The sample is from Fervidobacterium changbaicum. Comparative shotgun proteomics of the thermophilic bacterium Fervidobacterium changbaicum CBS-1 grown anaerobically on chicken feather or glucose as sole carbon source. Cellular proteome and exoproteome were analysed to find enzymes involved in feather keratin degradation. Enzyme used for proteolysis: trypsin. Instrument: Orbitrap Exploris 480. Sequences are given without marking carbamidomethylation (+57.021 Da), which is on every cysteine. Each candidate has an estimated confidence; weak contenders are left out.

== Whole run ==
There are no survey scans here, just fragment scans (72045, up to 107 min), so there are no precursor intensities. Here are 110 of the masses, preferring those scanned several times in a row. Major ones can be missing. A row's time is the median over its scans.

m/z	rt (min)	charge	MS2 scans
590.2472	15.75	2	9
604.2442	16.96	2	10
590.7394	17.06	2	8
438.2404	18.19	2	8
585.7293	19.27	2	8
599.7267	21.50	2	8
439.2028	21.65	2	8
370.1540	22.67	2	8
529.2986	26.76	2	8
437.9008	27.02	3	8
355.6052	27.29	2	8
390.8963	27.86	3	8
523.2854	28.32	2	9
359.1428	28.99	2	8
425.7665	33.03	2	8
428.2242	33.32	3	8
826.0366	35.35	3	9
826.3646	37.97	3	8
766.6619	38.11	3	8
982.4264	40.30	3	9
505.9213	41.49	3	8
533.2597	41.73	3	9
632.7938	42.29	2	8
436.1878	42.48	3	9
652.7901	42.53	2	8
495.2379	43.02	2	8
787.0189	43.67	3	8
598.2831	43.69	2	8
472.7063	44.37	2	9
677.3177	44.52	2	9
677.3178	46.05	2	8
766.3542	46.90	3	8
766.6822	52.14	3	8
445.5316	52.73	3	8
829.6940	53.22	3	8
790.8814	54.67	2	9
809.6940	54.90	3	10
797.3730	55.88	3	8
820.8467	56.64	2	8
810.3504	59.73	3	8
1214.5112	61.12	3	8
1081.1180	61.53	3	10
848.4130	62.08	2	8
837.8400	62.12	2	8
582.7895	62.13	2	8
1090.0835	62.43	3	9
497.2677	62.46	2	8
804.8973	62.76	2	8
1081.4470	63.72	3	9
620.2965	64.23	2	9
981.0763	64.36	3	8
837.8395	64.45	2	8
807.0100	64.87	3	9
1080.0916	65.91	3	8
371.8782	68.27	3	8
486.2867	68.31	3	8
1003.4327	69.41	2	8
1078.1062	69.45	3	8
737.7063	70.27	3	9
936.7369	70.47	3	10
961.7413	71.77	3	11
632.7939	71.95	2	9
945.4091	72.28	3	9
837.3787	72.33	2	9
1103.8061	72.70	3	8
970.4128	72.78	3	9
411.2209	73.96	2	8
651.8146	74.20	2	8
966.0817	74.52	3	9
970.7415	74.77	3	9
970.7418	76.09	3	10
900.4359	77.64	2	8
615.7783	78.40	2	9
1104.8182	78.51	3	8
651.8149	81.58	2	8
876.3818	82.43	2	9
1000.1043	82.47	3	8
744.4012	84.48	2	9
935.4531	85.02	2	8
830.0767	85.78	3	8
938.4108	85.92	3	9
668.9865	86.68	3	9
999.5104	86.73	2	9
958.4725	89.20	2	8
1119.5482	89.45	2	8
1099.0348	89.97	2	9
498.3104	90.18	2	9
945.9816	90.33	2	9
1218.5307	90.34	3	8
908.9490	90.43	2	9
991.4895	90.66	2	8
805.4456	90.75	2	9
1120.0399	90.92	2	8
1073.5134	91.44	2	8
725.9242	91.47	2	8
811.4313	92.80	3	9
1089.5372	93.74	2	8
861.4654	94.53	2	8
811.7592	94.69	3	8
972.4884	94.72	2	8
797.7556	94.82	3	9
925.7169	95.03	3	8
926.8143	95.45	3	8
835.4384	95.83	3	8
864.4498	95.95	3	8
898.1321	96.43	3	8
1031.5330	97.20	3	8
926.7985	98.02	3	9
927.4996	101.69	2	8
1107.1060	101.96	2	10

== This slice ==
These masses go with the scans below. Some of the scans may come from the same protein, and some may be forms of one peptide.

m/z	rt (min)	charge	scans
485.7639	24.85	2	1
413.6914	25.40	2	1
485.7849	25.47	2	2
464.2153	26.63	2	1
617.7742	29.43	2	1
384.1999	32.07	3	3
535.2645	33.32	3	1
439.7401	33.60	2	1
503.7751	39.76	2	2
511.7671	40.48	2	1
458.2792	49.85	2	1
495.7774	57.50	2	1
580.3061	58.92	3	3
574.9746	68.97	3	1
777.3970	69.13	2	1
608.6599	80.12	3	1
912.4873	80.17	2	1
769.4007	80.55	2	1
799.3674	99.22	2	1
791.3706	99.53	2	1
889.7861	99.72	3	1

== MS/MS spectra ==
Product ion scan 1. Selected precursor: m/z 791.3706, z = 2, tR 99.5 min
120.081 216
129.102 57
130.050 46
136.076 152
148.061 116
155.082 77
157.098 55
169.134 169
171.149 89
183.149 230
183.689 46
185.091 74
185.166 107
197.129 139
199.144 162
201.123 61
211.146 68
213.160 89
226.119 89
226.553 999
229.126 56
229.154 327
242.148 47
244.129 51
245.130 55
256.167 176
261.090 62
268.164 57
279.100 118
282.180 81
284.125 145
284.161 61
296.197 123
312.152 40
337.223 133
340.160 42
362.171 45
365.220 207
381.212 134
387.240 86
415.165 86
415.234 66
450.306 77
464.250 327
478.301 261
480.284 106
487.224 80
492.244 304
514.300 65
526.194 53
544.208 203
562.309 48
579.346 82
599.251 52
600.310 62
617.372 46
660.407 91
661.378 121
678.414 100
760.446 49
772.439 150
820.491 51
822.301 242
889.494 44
Call: FGPIFVVPGEMEME
Confidence: highly likely
From: Probable butyrate kinase (buk, A0ABX5QPS0)
Interpreted peaks:
* 120.081 = Imm-F
* 130.050 = y1-H2O+
* 148.061 = y1+
* 261.090 = y2-H2O+
* 279.100 = y2+
* 387.240 = a4+
* 415.234 = b4+
* 562.309 = b5+
* 661.378 = b6+
* 760.446 = b7+
* 822.301 = y7+

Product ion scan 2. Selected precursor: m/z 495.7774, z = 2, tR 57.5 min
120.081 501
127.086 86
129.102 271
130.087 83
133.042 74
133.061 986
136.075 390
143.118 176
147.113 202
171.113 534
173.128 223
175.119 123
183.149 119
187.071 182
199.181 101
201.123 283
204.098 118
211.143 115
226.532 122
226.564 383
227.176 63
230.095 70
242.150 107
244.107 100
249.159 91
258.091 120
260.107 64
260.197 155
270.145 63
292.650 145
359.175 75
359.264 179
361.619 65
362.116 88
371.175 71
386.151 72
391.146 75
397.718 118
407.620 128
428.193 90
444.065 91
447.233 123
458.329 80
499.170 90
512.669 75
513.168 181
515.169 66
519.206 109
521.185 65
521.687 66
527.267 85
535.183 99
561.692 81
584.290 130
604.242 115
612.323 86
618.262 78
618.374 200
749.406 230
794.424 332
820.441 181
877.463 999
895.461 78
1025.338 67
Call: IGAMCVVLK
Confidence: almost certain
From: Probable butyrate kinase (buk, A0ABX5QPS0)
Interpreted peaks:
* 129.102 = y1-H2O+
* 130.087 = y1-NH3+
* 133.042 = Imm-C(cam)
* 143.118 = a2+
* 147.113 = y1+
* 171.113 = b2+
* 242.150 = b3+
* 260.107 = int(GAM)
* 260.197 = y2+
* 359.175 = int(CVV)
* 359.264 = y3+
* 391.146 = int(MCV)
* 458.329 = y4+
* 749.406 = y6+
* 820.441 = y7+
* 877.463 = y8+

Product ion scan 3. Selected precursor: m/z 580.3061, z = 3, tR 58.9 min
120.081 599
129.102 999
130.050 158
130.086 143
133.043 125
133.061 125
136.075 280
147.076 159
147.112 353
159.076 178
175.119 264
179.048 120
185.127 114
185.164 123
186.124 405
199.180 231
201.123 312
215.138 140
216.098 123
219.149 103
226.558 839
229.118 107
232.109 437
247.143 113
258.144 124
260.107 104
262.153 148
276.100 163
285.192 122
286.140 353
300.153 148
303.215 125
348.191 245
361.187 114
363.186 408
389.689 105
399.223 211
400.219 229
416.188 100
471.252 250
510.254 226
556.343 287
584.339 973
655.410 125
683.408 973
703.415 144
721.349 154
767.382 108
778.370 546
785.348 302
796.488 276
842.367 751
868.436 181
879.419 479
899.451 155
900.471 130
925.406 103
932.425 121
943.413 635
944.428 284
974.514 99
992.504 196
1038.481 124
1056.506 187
Call: GKVDAIVLTGGM[+15.9949]AFSEK
Confidence: almost certain
From: Probable butyrate kinase (buk, A0ABX5QPS0)
Interpreted peaks:
* 120.081 = Imm-F
* 129.102 = y1-H2O+
* 130.086 = y1-NH3+
* 147.112 = y1+
* 159.076 = int(TG)
* 185.127 = int(AI)
* 186.124 = b2+
* 215.138 = int(LT)
* 216.098 = int(TGG)
* 258.144 = y2-H2O+
* 276.100 = int(GM[+15.9949]A)
* 285.192 = b3+
* 286.140 = int(VDA)
* 300.153 = int(DAI)
* 363.186 = y3+
* 399.223 = int(VDAI)
* 400.219 = b4+
* 471.252 = b5+
* 510.254 = y4+
* 556.343 = a6+
* 584.339 = b6+
* 655.410 = a7+
* 683.408 = b7+
* 721.349 = y7-CH4SO+
* 778.370 = y8-CH4SO+
* 785.348 = y7+
* 796.488 = b8+
* 842.367 = y8+
* 879.419 = y9-CH4SO+
* 925.406 = y9-H2O+
* 943.413 = y9+
* 992.504 = y10-CH4SO+
* 1038.481 = y10-H2O+
* 1056.506 = y10+

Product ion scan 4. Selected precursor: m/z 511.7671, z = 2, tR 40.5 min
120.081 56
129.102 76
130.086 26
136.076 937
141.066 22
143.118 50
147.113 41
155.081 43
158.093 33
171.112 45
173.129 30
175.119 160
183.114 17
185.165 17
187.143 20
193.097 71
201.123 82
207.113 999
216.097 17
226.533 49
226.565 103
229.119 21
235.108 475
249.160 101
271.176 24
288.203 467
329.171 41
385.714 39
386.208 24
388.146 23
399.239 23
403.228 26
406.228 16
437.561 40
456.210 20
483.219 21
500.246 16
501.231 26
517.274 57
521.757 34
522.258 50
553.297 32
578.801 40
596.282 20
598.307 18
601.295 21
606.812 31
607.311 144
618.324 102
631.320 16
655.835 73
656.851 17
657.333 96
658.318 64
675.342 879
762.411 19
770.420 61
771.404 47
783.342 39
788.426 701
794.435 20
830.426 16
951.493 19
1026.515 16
Call: AYLGTNDLR
Confidence: almost certain
From: Probable butyrate kinase (buk, A0ABX5QPS0)
Interpreted peaks:
* 136.076 = Imm-Y
* 143.118 = int(LG-CO)
* 158.093 = y1-NH3+
* 171.112 = int(LG)
* 175.119 = y1+
* 201.123 = int(DL-CO)
* 207.113 = a2+
* 216.097 = int(TN)
* 229.119 = int(DL)
* 235.108 = b2+
* 271.176 = y2-NH3+
* 288.203 = y2+
* 329.171 = y6-H2O++
* 385.714 = y7-H2O++
* 386.208 = y3-NH3+
* 388.146 = int(GTND)
* 403.228 = y3+
* 500.246 = y4-NH3+
* 517.274 = y4+
* 601.295 = y5-NH3+
* 618.324 = y5+
* 657.333 = y6-H2O+
* 658.318 = y6-NH3+
* 675.342 = y6+
* 770.420 = y7-H2O+
* 771.404 = y7-NH3+
* 788.426 = y7+
* 951.493 = y8+

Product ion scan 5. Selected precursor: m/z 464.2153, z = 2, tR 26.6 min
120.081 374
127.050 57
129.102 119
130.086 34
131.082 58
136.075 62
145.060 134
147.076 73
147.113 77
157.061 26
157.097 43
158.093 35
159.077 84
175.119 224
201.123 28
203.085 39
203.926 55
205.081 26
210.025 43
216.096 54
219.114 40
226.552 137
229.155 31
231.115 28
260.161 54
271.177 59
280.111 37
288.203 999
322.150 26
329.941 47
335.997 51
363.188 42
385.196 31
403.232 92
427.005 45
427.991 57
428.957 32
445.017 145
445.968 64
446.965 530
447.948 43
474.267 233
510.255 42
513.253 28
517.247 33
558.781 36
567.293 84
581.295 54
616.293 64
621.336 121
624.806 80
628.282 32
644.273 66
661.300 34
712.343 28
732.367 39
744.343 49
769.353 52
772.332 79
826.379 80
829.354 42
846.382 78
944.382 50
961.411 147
Relative to scan 3, this peptide measures about 811.48 Da lighter. Recurring here: scan 3's y1+, y3+ and y4+.
Call: TGGMAFSEK
Confidence: almost certain
From: Probable butyrate kinase (buk, A0ABX5QPS0)
Interpreted peaks:
* 120.081 = Imm-F
* 129.102 = y1-H2O+
* 130.086 = y1-NH3+
* 131.082 = a2+
* 147.113 = y1+
* 159.077 = b2+
* 216.096 = b3+
* 363.188 = y3+
* 510.255 = y4+
* 581.295 = y5+
* 712.343 = y6+
* 769.353 = y7+
* 826.379 = y8+

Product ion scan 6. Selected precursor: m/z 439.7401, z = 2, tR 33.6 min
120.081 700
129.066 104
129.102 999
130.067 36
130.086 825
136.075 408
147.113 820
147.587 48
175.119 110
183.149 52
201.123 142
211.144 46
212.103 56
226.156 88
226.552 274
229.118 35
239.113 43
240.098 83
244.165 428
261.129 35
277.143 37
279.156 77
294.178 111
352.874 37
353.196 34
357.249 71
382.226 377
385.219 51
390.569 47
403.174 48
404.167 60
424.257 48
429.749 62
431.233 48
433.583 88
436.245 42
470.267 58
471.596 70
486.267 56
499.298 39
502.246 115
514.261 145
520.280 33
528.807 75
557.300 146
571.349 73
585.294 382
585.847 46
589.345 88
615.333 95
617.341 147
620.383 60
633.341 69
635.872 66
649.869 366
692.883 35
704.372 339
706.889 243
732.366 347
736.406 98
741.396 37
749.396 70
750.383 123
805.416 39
Call: DLREAFK
Confidence: almost certain
From: Probable butyrate kinase (buk, A0ABX5QPS0)
Interpreted peaks:
* 120.081 = Imm-F
* 129.102 = y1-H2O+
* 130.086 = y1-NH3+
* 147.113 = y1+
* 201.123 = a2+
* 229.118 = b2+
* 294.178 = y2+
* 382.226 = y6++
* 385.219 = b3+
* 486.267 = a4+
* 514.261 = b4+
* 557.300 = a5+
* 585.294 = b5+
* 633.341 = y5-NH3+
* 704.372 = a6+
* 732.366 = b6+

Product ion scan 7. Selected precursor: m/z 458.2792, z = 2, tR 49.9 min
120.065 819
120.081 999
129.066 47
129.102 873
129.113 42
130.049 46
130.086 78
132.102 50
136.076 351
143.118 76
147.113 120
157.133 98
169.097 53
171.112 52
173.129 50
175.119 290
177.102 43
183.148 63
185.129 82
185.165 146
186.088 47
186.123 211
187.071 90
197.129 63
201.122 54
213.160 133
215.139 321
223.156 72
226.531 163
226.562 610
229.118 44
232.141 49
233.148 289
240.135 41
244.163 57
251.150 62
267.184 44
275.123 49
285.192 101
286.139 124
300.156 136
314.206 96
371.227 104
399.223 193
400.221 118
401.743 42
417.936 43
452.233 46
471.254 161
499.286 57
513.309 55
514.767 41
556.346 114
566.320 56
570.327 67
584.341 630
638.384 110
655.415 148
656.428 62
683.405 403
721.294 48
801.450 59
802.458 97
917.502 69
Compared with scan 3, this peptide measures about 823.35 Da lighter. The peaks in common include scan 3's b2+, b3+, b4+, b5+, b6+ and b7+. Shifted by that mass: that scan's y9+ to 120.065 (y1+ here), y10+ to 233.148 (y2+ here).
Call: GKVDAIVLT
Confidence: almost certain
From: Probable butyrate kinase (buk, A0ABX5QPS0)
Interpreted peaks:
* 120.065 = y1+
* 169.097 = b2-NH3+
* 186.123 = b2+
* 215.139 = y2-H2O+
* 233.148 = y2+
* 267.184 = b3-H2O+
* 285.192 = b3+
* 286.139 = int(VDA)
* 300.156 = int(DAI)
* 314.206 = y3-H2O+
* 399.223 = int(VDAI)
* 400.221 = b4+
* 471.254 = b5+
* 556.346 = a6+
* 566.320 = b6-H2O+
* 584.341 = b6+
* 655.415 = a7+
* 683.405 = b7+

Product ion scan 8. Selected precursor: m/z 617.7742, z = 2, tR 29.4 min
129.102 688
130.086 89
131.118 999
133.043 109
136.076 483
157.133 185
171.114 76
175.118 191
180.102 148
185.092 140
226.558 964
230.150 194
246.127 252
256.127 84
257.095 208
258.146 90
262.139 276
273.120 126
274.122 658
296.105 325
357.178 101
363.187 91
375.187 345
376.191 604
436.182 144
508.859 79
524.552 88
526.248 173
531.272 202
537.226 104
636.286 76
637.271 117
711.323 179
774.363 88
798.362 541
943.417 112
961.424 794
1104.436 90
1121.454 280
Call: LCYSGQYTKD
Confidence: almost certain
From: Probable butyrate kinase (buk, A0ABX5QPS0)
Interpreted peaks:
* 133.043 = Imm-C(cam)
* 136.076 = Imm-Y
* 246.127 = a2+
* 262.139 = y2+
* 273.120 = int(SGQ)
* 274.122 = b2+
* 363.187 = y3+
* 436.182 = int(YSGQ)
* 526.248 = y4+
* 711.323 = y6+
* 798.362 = y7+
* 943.417 = y8-H2O+
* 961.424 = y8+
* 1104.436 = y9-NH3+
* 1121.454 = y9+

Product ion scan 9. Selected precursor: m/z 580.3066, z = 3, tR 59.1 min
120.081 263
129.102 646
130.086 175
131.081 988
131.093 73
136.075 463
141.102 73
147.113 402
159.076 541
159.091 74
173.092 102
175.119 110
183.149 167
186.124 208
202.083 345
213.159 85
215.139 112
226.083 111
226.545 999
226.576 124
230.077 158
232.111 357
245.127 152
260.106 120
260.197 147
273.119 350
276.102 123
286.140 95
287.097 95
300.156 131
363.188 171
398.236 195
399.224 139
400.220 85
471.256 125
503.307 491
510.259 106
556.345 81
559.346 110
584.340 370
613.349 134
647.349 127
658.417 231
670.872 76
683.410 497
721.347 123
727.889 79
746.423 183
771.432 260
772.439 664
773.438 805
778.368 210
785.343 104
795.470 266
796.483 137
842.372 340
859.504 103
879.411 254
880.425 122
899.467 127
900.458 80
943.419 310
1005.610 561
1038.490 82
Same precursor as scan 3 and at about the same time. The peaks in common include scan 3's b6+, b7+, y1+, y3+, y4+, y7+, y8+ and y9+.
Call: GKVDAIVLTGGM[+15.9949]AFSEK
Confidence: almost certain
From: Probable butyrate kinase (buk, A0ABX5QPS0)
Interpreted peaks:
* 120.081 = Imm-F
* 129.102 = y1-H2O+
* 130.086 = y1-NH3+
* 147.113 = y1+
* 173.092 = y3-H2O++
* 186.124 = b2+
* 276.102 = int(GM[+15.9949]A)
* 286.140 = int(VDA)
* 300.156 = int(DAI)
* 363.188 = y3+
* 399.224 = int(VDAI)
* 400.220 = b4+
* 471.256 = b5+
* 510.259 = y4+
* 556.345 = a6+
* 584.340 = b6+
* 683.410 = b7+
* 721.347 = y7-CH4SO+
* 778.368 = y8-CH4SO+
* 785.343 = y7+
* 842.372 = y8+
* 943.419 = y9+
* 1038.490 = y10-H2O+

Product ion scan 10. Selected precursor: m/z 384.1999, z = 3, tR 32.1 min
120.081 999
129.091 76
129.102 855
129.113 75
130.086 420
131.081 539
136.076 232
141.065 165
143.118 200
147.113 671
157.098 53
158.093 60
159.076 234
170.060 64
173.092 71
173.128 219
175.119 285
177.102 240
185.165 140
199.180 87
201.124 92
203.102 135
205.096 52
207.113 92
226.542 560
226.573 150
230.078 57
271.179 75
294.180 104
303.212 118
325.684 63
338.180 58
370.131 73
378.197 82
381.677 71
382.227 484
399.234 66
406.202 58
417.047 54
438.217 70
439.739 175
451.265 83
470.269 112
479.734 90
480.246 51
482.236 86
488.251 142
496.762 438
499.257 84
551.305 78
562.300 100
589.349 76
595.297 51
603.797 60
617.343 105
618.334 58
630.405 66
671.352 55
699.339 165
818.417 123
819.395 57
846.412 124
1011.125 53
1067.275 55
Relative to scan 6, the neutral mass is about 272.11 Da heavier. Recurring here: scan 6's y1+, y2+ and y6++.
Call: GTNDLREAFK
Confidence: almost certain
From: Probable butyrate kinase (buk, A0ABX5QPS0)
Interpreted peaks:
* 120.081 = Imm-F
* 129.102 = y1-H2O+
* 129.113 = Imm-R
* 130.086 = y1-NH3+
* 131.081 = a2+
* 141.065 = b2-H2O+
* 147.113 = y1+
* 159.076 = b2+
* 230.078 = int(ND)
* 294.180 = y2+
* 325.684 = y5++
* 370.131 = b4-H2O+
* 378.197 = prec-H2O+++
* 382.227 = y6++
* 399.234 = int(LRE)
* 439.739 = y7++
* 470.269 = int(LREA)
* 488.251 = y8-NH3++
* 496.762 = y8++

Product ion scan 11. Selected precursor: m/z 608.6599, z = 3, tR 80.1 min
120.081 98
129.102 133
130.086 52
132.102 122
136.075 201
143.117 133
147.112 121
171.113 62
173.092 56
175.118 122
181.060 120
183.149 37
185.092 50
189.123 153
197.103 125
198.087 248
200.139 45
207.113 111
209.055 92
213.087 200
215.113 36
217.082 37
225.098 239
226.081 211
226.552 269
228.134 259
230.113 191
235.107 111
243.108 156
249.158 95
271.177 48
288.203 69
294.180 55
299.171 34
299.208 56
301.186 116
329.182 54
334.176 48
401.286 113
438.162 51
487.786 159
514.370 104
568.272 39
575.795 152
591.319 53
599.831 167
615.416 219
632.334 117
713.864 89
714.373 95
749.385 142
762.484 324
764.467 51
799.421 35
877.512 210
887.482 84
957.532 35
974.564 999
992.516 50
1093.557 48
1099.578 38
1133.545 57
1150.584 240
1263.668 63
Call: GGLVAYLGTNDLREAFK
Confidence: almost certain
From: Probable butyrate kinase (buk, A0ABX5QPS0)
Interpreted peaks:
* 120.081 = Imm-F
* 129.102 = y1-H2O+
* 130.086 = y1-NH3+
* 136.075 = Imm-Y
* 147.112 = y1+
* 200.139 = a3+
* 228.134 = b3+
* 294.180 = y2+
* 334.176 = int(VAY)
* 575.795 = y10++
* 632.334 = y11++
* 713.864 = y12++
* 749.385 = y13++
* 992.516 = y8+
* 1093.557 = y9+
* 1133.545 = y10-NH3+
* 1150.584 = y10+
* 1263.668 = y11+
Apparently also in the isolation window: QNPDFTLLIR/2 at m/z 608.84, with y1+ 175.118, b2+ 243.108, y2+ 288.203, y3+ 401.286, y4+ 514.370, y5+ 615.416, y6+ 762.484, y7+ 877.512, y8+ 974.564

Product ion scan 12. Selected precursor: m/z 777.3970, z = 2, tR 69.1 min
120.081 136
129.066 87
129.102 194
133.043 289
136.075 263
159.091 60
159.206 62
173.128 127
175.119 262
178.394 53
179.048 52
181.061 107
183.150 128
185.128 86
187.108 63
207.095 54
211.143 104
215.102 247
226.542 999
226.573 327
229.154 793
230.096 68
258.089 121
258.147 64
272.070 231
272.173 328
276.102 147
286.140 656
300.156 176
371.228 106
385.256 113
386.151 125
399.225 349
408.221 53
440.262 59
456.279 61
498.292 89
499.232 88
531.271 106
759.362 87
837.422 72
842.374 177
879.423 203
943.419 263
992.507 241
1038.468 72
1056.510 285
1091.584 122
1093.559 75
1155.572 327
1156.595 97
Relative to scan 3, this peptide measures about 185.12 Da lighter. The peaks in common include scan 3's y8+, y9+ and y10+. Shifted by that mass: that scan's b4+ to 215.102 (b2+ here), b5+ to 286.140 (b3+ here), b6+ to 399.225 (b4+ here), b7+ to 498.292 (b5+ here).
Call: VDAIVLTGGM[+15.9949]AFSEK
Confidence: highly likely
From: Probable butyrate kinase (buk, A0ABX5QPS0)
Interpreted peaks:
* 120.081 = Imm-F
* 129.102 = y1-H2O+
* 187.108 = a2+
* 215.102 = b2+
* 258.147 = a3+
* 276.102 = int(GM[+15.9949]A)
* 286.140 = b3+
* 300.156 = int(DAI)
* 371.228 = a4+
* 399.225 = b4+
* 498.292 = b5+
* 842.374 = y8+
* 879.423 = y9-CH4SO+
* 943.419 = y9+
* 992.507 = y10-CH4SO+
* 1056.510 = y10+
* 1155.572 = y11+

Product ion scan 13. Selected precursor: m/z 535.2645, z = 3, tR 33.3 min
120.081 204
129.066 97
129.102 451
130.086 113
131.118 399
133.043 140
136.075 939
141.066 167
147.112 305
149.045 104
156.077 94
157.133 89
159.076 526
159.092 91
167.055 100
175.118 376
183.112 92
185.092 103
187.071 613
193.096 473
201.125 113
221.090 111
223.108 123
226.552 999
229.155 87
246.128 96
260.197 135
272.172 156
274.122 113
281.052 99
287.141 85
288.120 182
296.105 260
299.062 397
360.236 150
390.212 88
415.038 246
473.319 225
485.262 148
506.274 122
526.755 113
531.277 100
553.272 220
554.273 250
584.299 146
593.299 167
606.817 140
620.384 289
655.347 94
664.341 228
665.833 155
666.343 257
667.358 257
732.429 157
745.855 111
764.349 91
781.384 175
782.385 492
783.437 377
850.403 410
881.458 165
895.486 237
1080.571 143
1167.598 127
Compared with scan 8, the neutral mass is about 369.24 Da heavier. The peaks in common include scan 8's b2+. Shifted by that mass: that scan's y3+ to 732.429 (y6+ here), y4+ to 895.486 (y7+ here), y6+ to 1080.571 (y9+ here), y7+ to 1167.598 (y10+ here).
Call: LCYSGQYTKDQLK
Confidence: almost certain
From: Probable butyrate kinase (buk, A0ABX5QPS0)
Interpreted peaks:
* 129.102 = y1-H2O+
* 130.086 = y1-NH3+
* 133.043 = Imm-C(cam)
* 136.075 = Imm-Y
* 147.112 = y1+
* 246.128 = a2+
* 260.197 = y2+
* 274.122 = b2+
* 485.262 = y4-H2O+
* 584.299 = y10++
* 665.833 = y11++
* 732.429 = y6+
* 745.855 = y12++
* 895.486 = y7+
* 1080.571 = y9+
* 1167.598 = y10+
Apparently also in the isolation window: GEVDIYSQR/2 at m/z 533.76, with y1+ 175.118, b2+ 187.071, y3+ 390.212, y4+ 553.272, b7+ 764.349, y6+ 781.384

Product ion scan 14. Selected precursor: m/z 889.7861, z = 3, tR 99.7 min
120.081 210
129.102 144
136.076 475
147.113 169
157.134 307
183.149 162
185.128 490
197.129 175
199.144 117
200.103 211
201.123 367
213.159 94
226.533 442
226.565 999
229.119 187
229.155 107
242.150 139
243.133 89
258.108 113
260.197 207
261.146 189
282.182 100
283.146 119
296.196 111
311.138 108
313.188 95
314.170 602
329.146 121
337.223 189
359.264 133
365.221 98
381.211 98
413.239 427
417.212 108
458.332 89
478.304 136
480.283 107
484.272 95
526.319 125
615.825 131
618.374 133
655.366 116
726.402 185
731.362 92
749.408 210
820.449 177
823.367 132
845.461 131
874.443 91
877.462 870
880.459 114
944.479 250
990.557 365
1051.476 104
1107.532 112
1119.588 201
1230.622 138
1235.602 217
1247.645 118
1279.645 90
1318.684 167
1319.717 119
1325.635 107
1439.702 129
Compared with scan 2, the neutral mass is about 1676.80 Da heavier. Shared peaks include that scan's y1+, y2+, y3+, y4+, y6+, y7+ and y8+.
Call: ALEVIEAM[+15.9949]AYQ[+0.9840]IAQEIGAMCVVLK
Confidence: more likely than not
Alternative assignments: ALEVIEAM[+15.9949]AYQIAQEIGAMCVVLK as its M+1 isotope - less likely
The 1 Da shift has two readings: isotope or deamidation.
From: Probable butyrate kinase (buk, A0ABX5QPS0)
Interpreted peaks for the leading candidate:
* 129.102 = y1-H2O+
* 136.076 = Imm-Y
* 147.113 = y1+
* 157.134 = a2+
* 185.128 = b2+
* 199.144 = int(VV)
* 200.103 = int(AQ)
* 201.123 = int(EV-CO)
* 213.159 = int(VI)
* 229.119 = int(EV)
* 242.150 = int(IGA)
* 243.133 = int(LE)
* 258.108 = int(QE)
* 260.197 = y2+
* 313.188 = int(IAQ)
* 314.170 = b3+
* 329.146 = int(AQE)
* 359.264 = y3+
* 413.239 = b4+
* 458.332 = y4+
* 526.319 = b5+
* 655.366 = b6+
* 726.402 = b7+
* 749.408 = y6+
* 820.449 = y7+
* 877.462 = y8+
* 944.479 = b9+
* 990.557 = y9+
* 1107.532 = b10+
* 1119.588 = y10+
* 1230.622 = y11-NH3+
* 1247.645 = y11+
* 1318.684 = y12+

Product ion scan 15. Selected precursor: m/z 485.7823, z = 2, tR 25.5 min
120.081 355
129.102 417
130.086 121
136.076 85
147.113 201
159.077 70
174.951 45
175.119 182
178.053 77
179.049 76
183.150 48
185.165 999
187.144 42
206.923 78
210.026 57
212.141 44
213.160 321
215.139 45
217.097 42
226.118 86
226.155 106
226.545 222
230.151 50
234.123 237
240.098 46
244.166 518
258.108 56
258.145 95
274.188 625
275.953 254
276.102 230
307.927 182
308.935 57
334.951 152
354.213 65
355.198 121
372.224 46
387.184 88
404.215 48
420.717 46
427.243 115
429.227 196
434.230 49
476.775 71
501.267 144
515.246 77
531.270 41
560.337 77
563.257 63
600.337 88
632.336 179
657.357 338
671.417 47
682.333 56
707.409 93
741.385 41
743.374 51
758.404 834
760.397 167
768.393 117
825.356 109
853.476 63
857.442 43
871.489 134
Call: VLTGVEQPK
Confidence: almost certain
From: Probable butyrate kinase (buk, A0ABX5QPS0)
Interpreted peaks:
* 129.102 = y1-H2O+
* 130.086 = y1-NH3+
* 147.113 = y1+
* 159.077 = int(TG)
* 185.165 = a2+
* 187.144 = int(LT-CO)
* 213.160 = b2+
* 215.139 = int(LT)
* 226.118 = int(QP)
* 226.155 = y2-H2O+
* 240.098 = int(EQ-H2O)
* 244.166 = y2+
* 258.108 = int(EQ)
* 258.145 = int(TGV)
* 354.213 = y3-H2O+
* 355.198 = y3-NH3+
* 372.224 = y3+
* 427.243 = y8-H2O++
* 476.775 = prec-H2O++
* 501.267 = y4+
* 600.337 = y5+
* 657.357 = y6+
* 741.385 = y7-NH3+
* 758.404 = y7+
* 853.476 = y8-H2O+
* 871.489 = y8+

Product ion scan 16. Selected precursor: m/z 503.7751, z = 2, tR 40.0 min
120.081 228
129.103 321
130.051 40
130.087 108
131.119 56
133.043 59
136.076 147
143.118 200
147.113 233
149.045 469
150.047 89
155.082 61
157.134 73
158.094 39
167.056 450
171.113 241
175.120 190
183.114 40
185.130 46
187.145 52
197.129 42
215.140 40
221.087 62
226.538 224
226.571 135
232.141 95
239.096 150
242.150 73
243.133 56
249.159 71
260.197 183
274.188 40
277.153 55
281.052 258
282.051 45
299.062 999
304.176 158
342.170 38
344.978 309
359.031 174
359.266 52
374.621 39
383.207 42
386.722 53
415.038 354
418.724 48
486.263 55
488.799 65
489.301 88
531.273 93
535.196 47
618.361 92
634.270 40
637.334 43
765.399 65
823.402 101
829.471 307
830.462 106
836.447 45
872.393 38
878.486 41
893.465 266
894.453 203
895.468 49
Compared with scan 2, this peptide measures about 16.00 Da heavier. Shared peaks include that scan's b2+, b3+, y1+, y2+ and y3+. Moved by the same mass: that scan's y6+ to 765.399, y7+ to 836.447, y8+ to 893.465.
Call: IGAM[+15.9949]CVVLK
Confidence: almost certain
From: Probable butyrate kinase (buk, A0ABX5QPS0)
Interpreted peaks:
* 129.103 = y1-H2O+
* 130.087 = y1-NH3+
* 133.043 = Imm-C(cam)
* 143.118 = a2+
* 147.113 = y1+
* 171.113 = b2+
* 242.150 = b3+
* 260.197 = y2+
* 359.266 = y3+
* 383.207 = y6++
* 386.722 = y7-CH4SO++
* 418.724 = y7++
* 618.361 = y5+
* 765.399 = y6+
* 836.447 = y7+
* 893.465 = y8+

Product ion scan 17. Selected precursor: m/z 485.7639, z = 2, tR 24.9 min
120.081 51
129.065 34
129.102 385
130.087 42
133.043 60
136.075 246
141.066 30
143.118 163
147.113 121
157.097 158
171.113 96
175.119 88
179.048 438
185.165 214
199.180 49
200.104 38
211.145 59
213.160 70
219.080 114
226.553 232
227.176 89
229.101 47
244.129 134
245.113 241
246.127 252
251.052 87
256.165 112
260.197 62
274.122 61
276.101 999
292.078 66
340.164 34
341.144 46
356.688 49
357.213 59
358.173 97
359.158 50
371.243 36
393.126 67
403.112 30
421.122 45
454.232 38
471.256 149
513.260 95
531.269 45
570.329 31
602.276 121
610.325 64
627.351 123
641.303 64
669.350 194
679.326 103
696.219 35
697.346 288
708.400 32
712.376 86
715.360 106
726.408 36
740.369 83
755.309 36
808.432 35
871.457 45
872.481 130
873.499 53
Call: unassigned

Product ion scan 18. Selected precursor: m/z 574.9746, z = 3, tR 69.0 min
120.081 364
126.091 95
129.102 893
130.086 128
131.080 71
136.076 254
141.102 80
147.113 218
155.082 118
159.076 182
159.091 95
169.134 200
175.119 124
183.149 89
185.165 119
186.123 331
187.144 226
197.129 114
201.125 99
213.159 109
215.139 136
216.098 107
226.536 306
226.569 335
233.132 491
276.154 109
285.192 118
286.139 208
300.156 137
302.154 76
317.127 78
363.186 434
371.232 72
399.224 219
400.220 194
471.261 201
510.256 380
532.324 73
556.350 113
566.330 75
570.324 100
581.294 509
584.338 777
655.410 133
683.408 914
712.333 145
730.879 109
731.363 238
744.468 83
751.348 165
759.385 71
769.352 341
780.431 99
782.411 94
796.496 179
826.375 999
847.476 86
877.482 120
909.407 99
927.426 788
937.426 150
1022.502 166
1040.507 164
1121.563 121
Against scan 3, the neutral mass is about 15.99 Da lighter. The peaks in common include that scan's b4+, b5+, b6+, b7+, b8+, y1+, y3+ and y4+. Moved by the same mass: scan 3's y7+ to 769.352, y8+ to 826.375, y9+ to 927.426, y10+ to 1040.507.
Call: GKVDAIVLTGGMAFSEK
Confidence: almost certain
From: Probable butyrate kinase (buk, A0ABX5QPS0)
Interpreted peaks:
* 120.081 = Imm-F
* 129.102 = y1-H2O+
* 130.086 = y1-NH3+
* 131.080 = int(TG-CO)
* 147.113 = y1+
* 159.076 = int(TG)
* 185.165 = int(IV-CO)
* 186.123 = b2+
* 187.144 = int(LT-CO)
* 197.129 = int(LT-H2O)
* 213.159 = int(IV)
* 215.139 = int(LT)
* 216.098 = int(TGG)
* 276.154 = y2+
* 285.192 = b3+
* 286.139 = int(VDA)
* 300.156 = int(DAI)
* 317.127 = int(GGMA)
* 363.186 = y3+
* 399.224 = int(VDAI)
* 400.220 = b4+
* 471.261 = b5+
* 510.256 = y4+
* 566.330 = b6-H2O+
* 581.294 = y5+
* 584.338 = b6+
* 655.410 = a7+
* 683.408 = b7+
* 712.333 = y6+
* 751.348 = y7-H2O+
* 769.352 = y7+
* 796.496 = b8+
* 826.375 = y8+
* 909.407 = y9-H2O+
* 927.426 = y9+
* 1022.502 = y10-H2O+
* 1040.507 = y10+
* 1121.563 = y11-H2O+

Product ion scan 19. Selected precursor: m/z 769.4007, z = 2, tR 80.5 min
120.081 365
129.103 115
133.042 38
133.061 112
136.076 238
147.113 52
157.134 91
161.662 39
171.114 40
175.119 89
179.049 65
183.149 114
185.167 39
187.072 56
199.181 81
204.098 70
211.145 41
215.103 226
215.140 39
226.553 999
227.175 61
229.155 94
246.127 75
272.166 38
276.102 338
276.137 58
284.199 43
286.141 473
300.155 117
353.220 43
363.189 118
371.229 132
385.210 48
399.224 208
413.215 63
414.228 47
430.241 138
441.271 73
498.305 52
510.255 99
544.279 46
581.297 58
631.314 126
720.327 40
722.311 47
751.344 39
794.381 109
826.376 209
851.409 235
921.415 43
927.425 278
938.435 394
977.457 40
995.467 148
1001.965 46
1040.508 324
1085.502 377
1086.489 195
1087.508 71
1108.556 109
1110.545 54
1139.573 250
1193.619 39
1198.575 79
Against scan 12, this peptide measures about 15.99 Da lighter. The peaks in common include that scan's b2+, b3+ and b4+. Shifted by that mass: scan 12's y8+ to 826.376, y9+ to 927.425, y10+ to 1040.508, y11+ to 1139.573.
Call: VDAIVLTGGMAFSEK
Confidence: almost certain
From: Probable butyrate kinase (buk, A0ABX5QPS0)
Interpreted peaks:
* 120.081 = Imm-F
* 129.103 = y1-H2O+
* 147.113 = y1+
* 215.103 = b2+
* 284.199 = int(AIV)
* 286.141 = b3+
* 300.155 = int(DAI)
* 363.189 = y3+
* 371.229 = a4+
* 399.224 = b4+
* 510.255 = y4+
* 581.297 = y5+
* 751.344 = y7-H2O+
* 826.376 = y8+
* 927.425 = y9+
* 1040.508 = y10+
* 1139.573 = y11+
Apparently also in the isolation window: M[+15.9949]KPITYGMGLIFSGYSNPSAR/3 at m/z 769.38, with y1+ 175.119, b2+ 276.137, y4+ 430.241, y6+ 631.314, y7+ 794.381, y9+ 938.435, b9+ 995.467, y10+ 1085.502, b10+ 1108.556

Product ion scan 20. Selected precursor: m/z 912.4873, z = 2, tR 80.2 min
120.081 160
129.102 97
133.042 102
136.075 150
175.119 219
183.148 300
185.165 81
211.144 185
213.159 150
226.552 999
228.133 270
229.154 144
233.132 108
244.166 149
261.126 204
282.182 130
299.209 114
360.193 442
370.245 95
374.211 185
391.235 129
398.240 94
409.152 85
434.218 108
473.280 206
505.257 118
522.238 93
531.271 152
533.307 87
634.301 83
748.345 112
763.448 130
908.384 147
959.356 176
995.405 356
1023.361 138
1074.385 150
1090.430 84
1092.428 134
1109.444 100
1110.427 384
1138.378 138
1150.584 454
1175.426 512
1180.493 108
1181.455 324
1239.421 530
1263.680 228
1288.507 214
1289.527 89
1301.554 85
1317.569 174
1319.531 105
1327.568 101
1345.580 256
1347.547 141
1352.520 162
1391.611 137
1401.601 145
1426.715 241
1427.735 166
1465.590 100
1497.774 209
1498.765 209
Same neutral mass as scan 11, in a different charge state and at about the same time. Recurring here: scan 11's b3+, y10+ and y11+.
Call: GGLVAYLGTNDLREAFK
Confidence: highly likely
From: Probable butyrate kinase (buk, A0ABX5QPS0)
Interpreted peaks:
* 120.081 = Imm-F
* 129.102 = y1-H2O+
* 136.075 = Imm-Y
* 228.133 = b3+
* 370.245 = a5+
* 398.240 = b5+
* 763.448 = y6+
* 1150.584 = y10+
* 1263.680 = y11+
* 1426.715 = y12+
* 1497.774 = y13+
* 1498.765 = y13+ isotope

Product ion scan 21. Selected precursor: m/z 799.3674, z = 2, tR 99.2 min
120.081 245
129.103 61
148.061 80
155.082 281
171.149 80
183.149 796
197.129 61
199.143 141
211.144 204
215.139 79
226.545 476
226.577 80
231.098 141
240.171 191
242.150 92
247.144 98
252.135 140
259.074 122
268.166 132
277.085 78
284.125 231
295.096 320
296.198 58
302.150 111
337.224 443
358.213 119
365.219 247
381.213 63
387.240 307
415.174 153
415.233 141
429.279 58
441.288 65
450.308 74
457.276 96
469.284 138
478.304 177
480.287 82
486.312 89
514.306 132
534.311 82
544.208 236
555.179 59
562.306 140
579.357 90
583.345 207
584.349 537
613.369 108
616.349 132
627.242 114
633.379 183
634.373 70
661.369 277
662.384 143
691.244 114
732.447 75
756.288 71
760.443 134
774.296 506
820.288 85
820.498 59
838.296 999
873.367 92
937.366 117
Relative to scan 1, this peptide measures about 15.99 Da heavier. Recurring here: scan 1's b4+, b5+, b6+, b7+ and y1+. Shifted by that mass: that scan's y2+ to 295.096, y7+ to 838.296.
Call: FGPIFVVPGEMEM[+15.9949]E
Confidence: almost certain
From: Probable butyrate kinase (buk, A0ABX5QPS0)
Interpreted peaks:
* 120.081 = Imm-F
* 148.061 = y1+
* 231.098 = y2-CH4SO+
* 268.166 = int(GPI)
* 277.085 = y2-H2O+
* 284.125 = int(PGE)
* 295.096 = y2+
* 296.198 = int(VVP)
* 302.150 = b3+
* 358.213 = int(PIF)
* 387.240 = a4+
* 415.233 = b4+
* 534.311 = a5+
* 544.208 = int(PGEME)
* 555.179 = y4+
* 562.306 = b5+
* 633.379 = a6+
* 661.369 = b6+
* 691.244 = int(PGEMEM[+15.9949])
* 732.447 = a7+
* 760.443 = b7+
* 774.296 = y7-CH4SO+
* 820.288 = y7-H2O+
* 838.296 = y7+
* 873.367 = y8-CH4SO+
* 937.366 = y8+

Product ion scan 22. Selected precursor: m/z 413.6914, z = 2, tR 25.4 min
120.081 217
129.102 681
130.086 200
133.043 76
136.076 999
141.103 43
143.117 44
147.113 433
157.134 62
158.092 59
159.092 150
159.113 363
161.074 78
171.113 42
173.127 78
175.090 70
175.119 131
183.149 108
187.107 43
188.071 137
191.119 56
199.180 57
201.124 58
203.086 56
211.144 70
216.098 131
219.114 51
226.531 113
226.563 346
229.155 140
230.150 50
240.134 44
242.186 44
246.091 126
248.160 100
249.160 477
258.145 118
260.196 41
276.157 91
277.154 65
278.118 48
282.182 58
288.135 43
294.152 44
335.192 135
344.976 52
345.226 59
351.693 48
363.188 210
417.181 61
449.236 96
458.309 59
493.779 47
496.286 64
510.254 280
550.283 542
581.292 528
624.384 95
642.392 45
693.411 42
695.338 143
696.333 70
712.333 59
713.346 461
Against scan 5, this peptide measures about 101.05 Da lighter. Recurring here: scan 5's y1+, y3+, y4+, y5+ and y6+.
Call: GGMAFSEK
Confidence: almost certain
From: Probable butyrate kinase (buk, A0ABX5QPS0)
Interpreted peaks:
* 120.081 = Imm-F
* 129.102 = y1-H2O+
* 130.086 = y1-NH3+
* 147.113 = y1+
* 246.091 = b3+
* 258.145 = y2-H2O+
* 276.157 = y2+
* 363.188 = y3+
* 510.254 = y4+
* 581.292 = y5+
* 712.333 = y6+

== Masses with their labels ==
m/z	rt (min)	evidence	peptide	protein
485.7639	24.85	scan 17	unknown	-
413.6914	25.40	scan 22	GGMAFSEK	buk
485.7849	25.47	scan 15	VLTGVEQPK	buk
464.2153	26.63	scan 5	TGGMAFSEK	buk
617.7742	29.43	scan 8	LCYSGQYTKD	buk
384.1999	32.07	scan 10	GTNDLREAFK	buk
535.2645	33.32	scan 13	LCYSGQYTKDQLK	buk
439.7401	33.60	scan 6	DLREAFK	buk
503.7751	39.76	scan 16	IGAM[+15.9949]CVVLK	buk
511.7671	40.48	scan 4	AYLGTNDLR	buk
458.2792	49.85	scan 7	GKVDAIVLT	buk
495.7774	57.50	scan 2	IGAMCVVLK	buk
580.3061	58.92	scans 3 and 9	GKVDAIVLTGGM[+15.9949]AFSEK	buk
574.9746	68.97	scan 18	GKVDAIVLTGGMAFSEK	buk
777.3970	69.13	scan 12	VDAIVLTGGM[+15.9949]AFSEK	buk
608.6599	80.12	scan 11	GGLVAYLGTNDLREAFK	buk
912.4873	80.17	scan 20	GGLVAYLGTNDLREAFK	buk
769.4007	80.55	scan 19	VDAIVLTGGMAFSEK	buk
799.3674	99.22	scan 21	FGPIFVVPGEMEM[+15.9949]E	buk
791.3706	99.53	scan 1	FGPIFVVPGEMEME	buk
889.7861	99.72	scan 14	ALEVIEAM[+15.9949]AYQ[+0.9840]IAQEIGAMCVVLK (uncertain)	buk

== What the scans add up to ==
- Scans 1, 2, 3, 4, 5, 6, 7, 8, 9, 10, 11, 12, 13, 14, 15, 16, 18, 19, 20, 21 and 22: 15 peptides of Probable butyrate kinase (buk, A0ABX5QPS0). These scans cover residues 226-238, 245-261, 269-309, 321-334 and 343-351 of its 358 residues.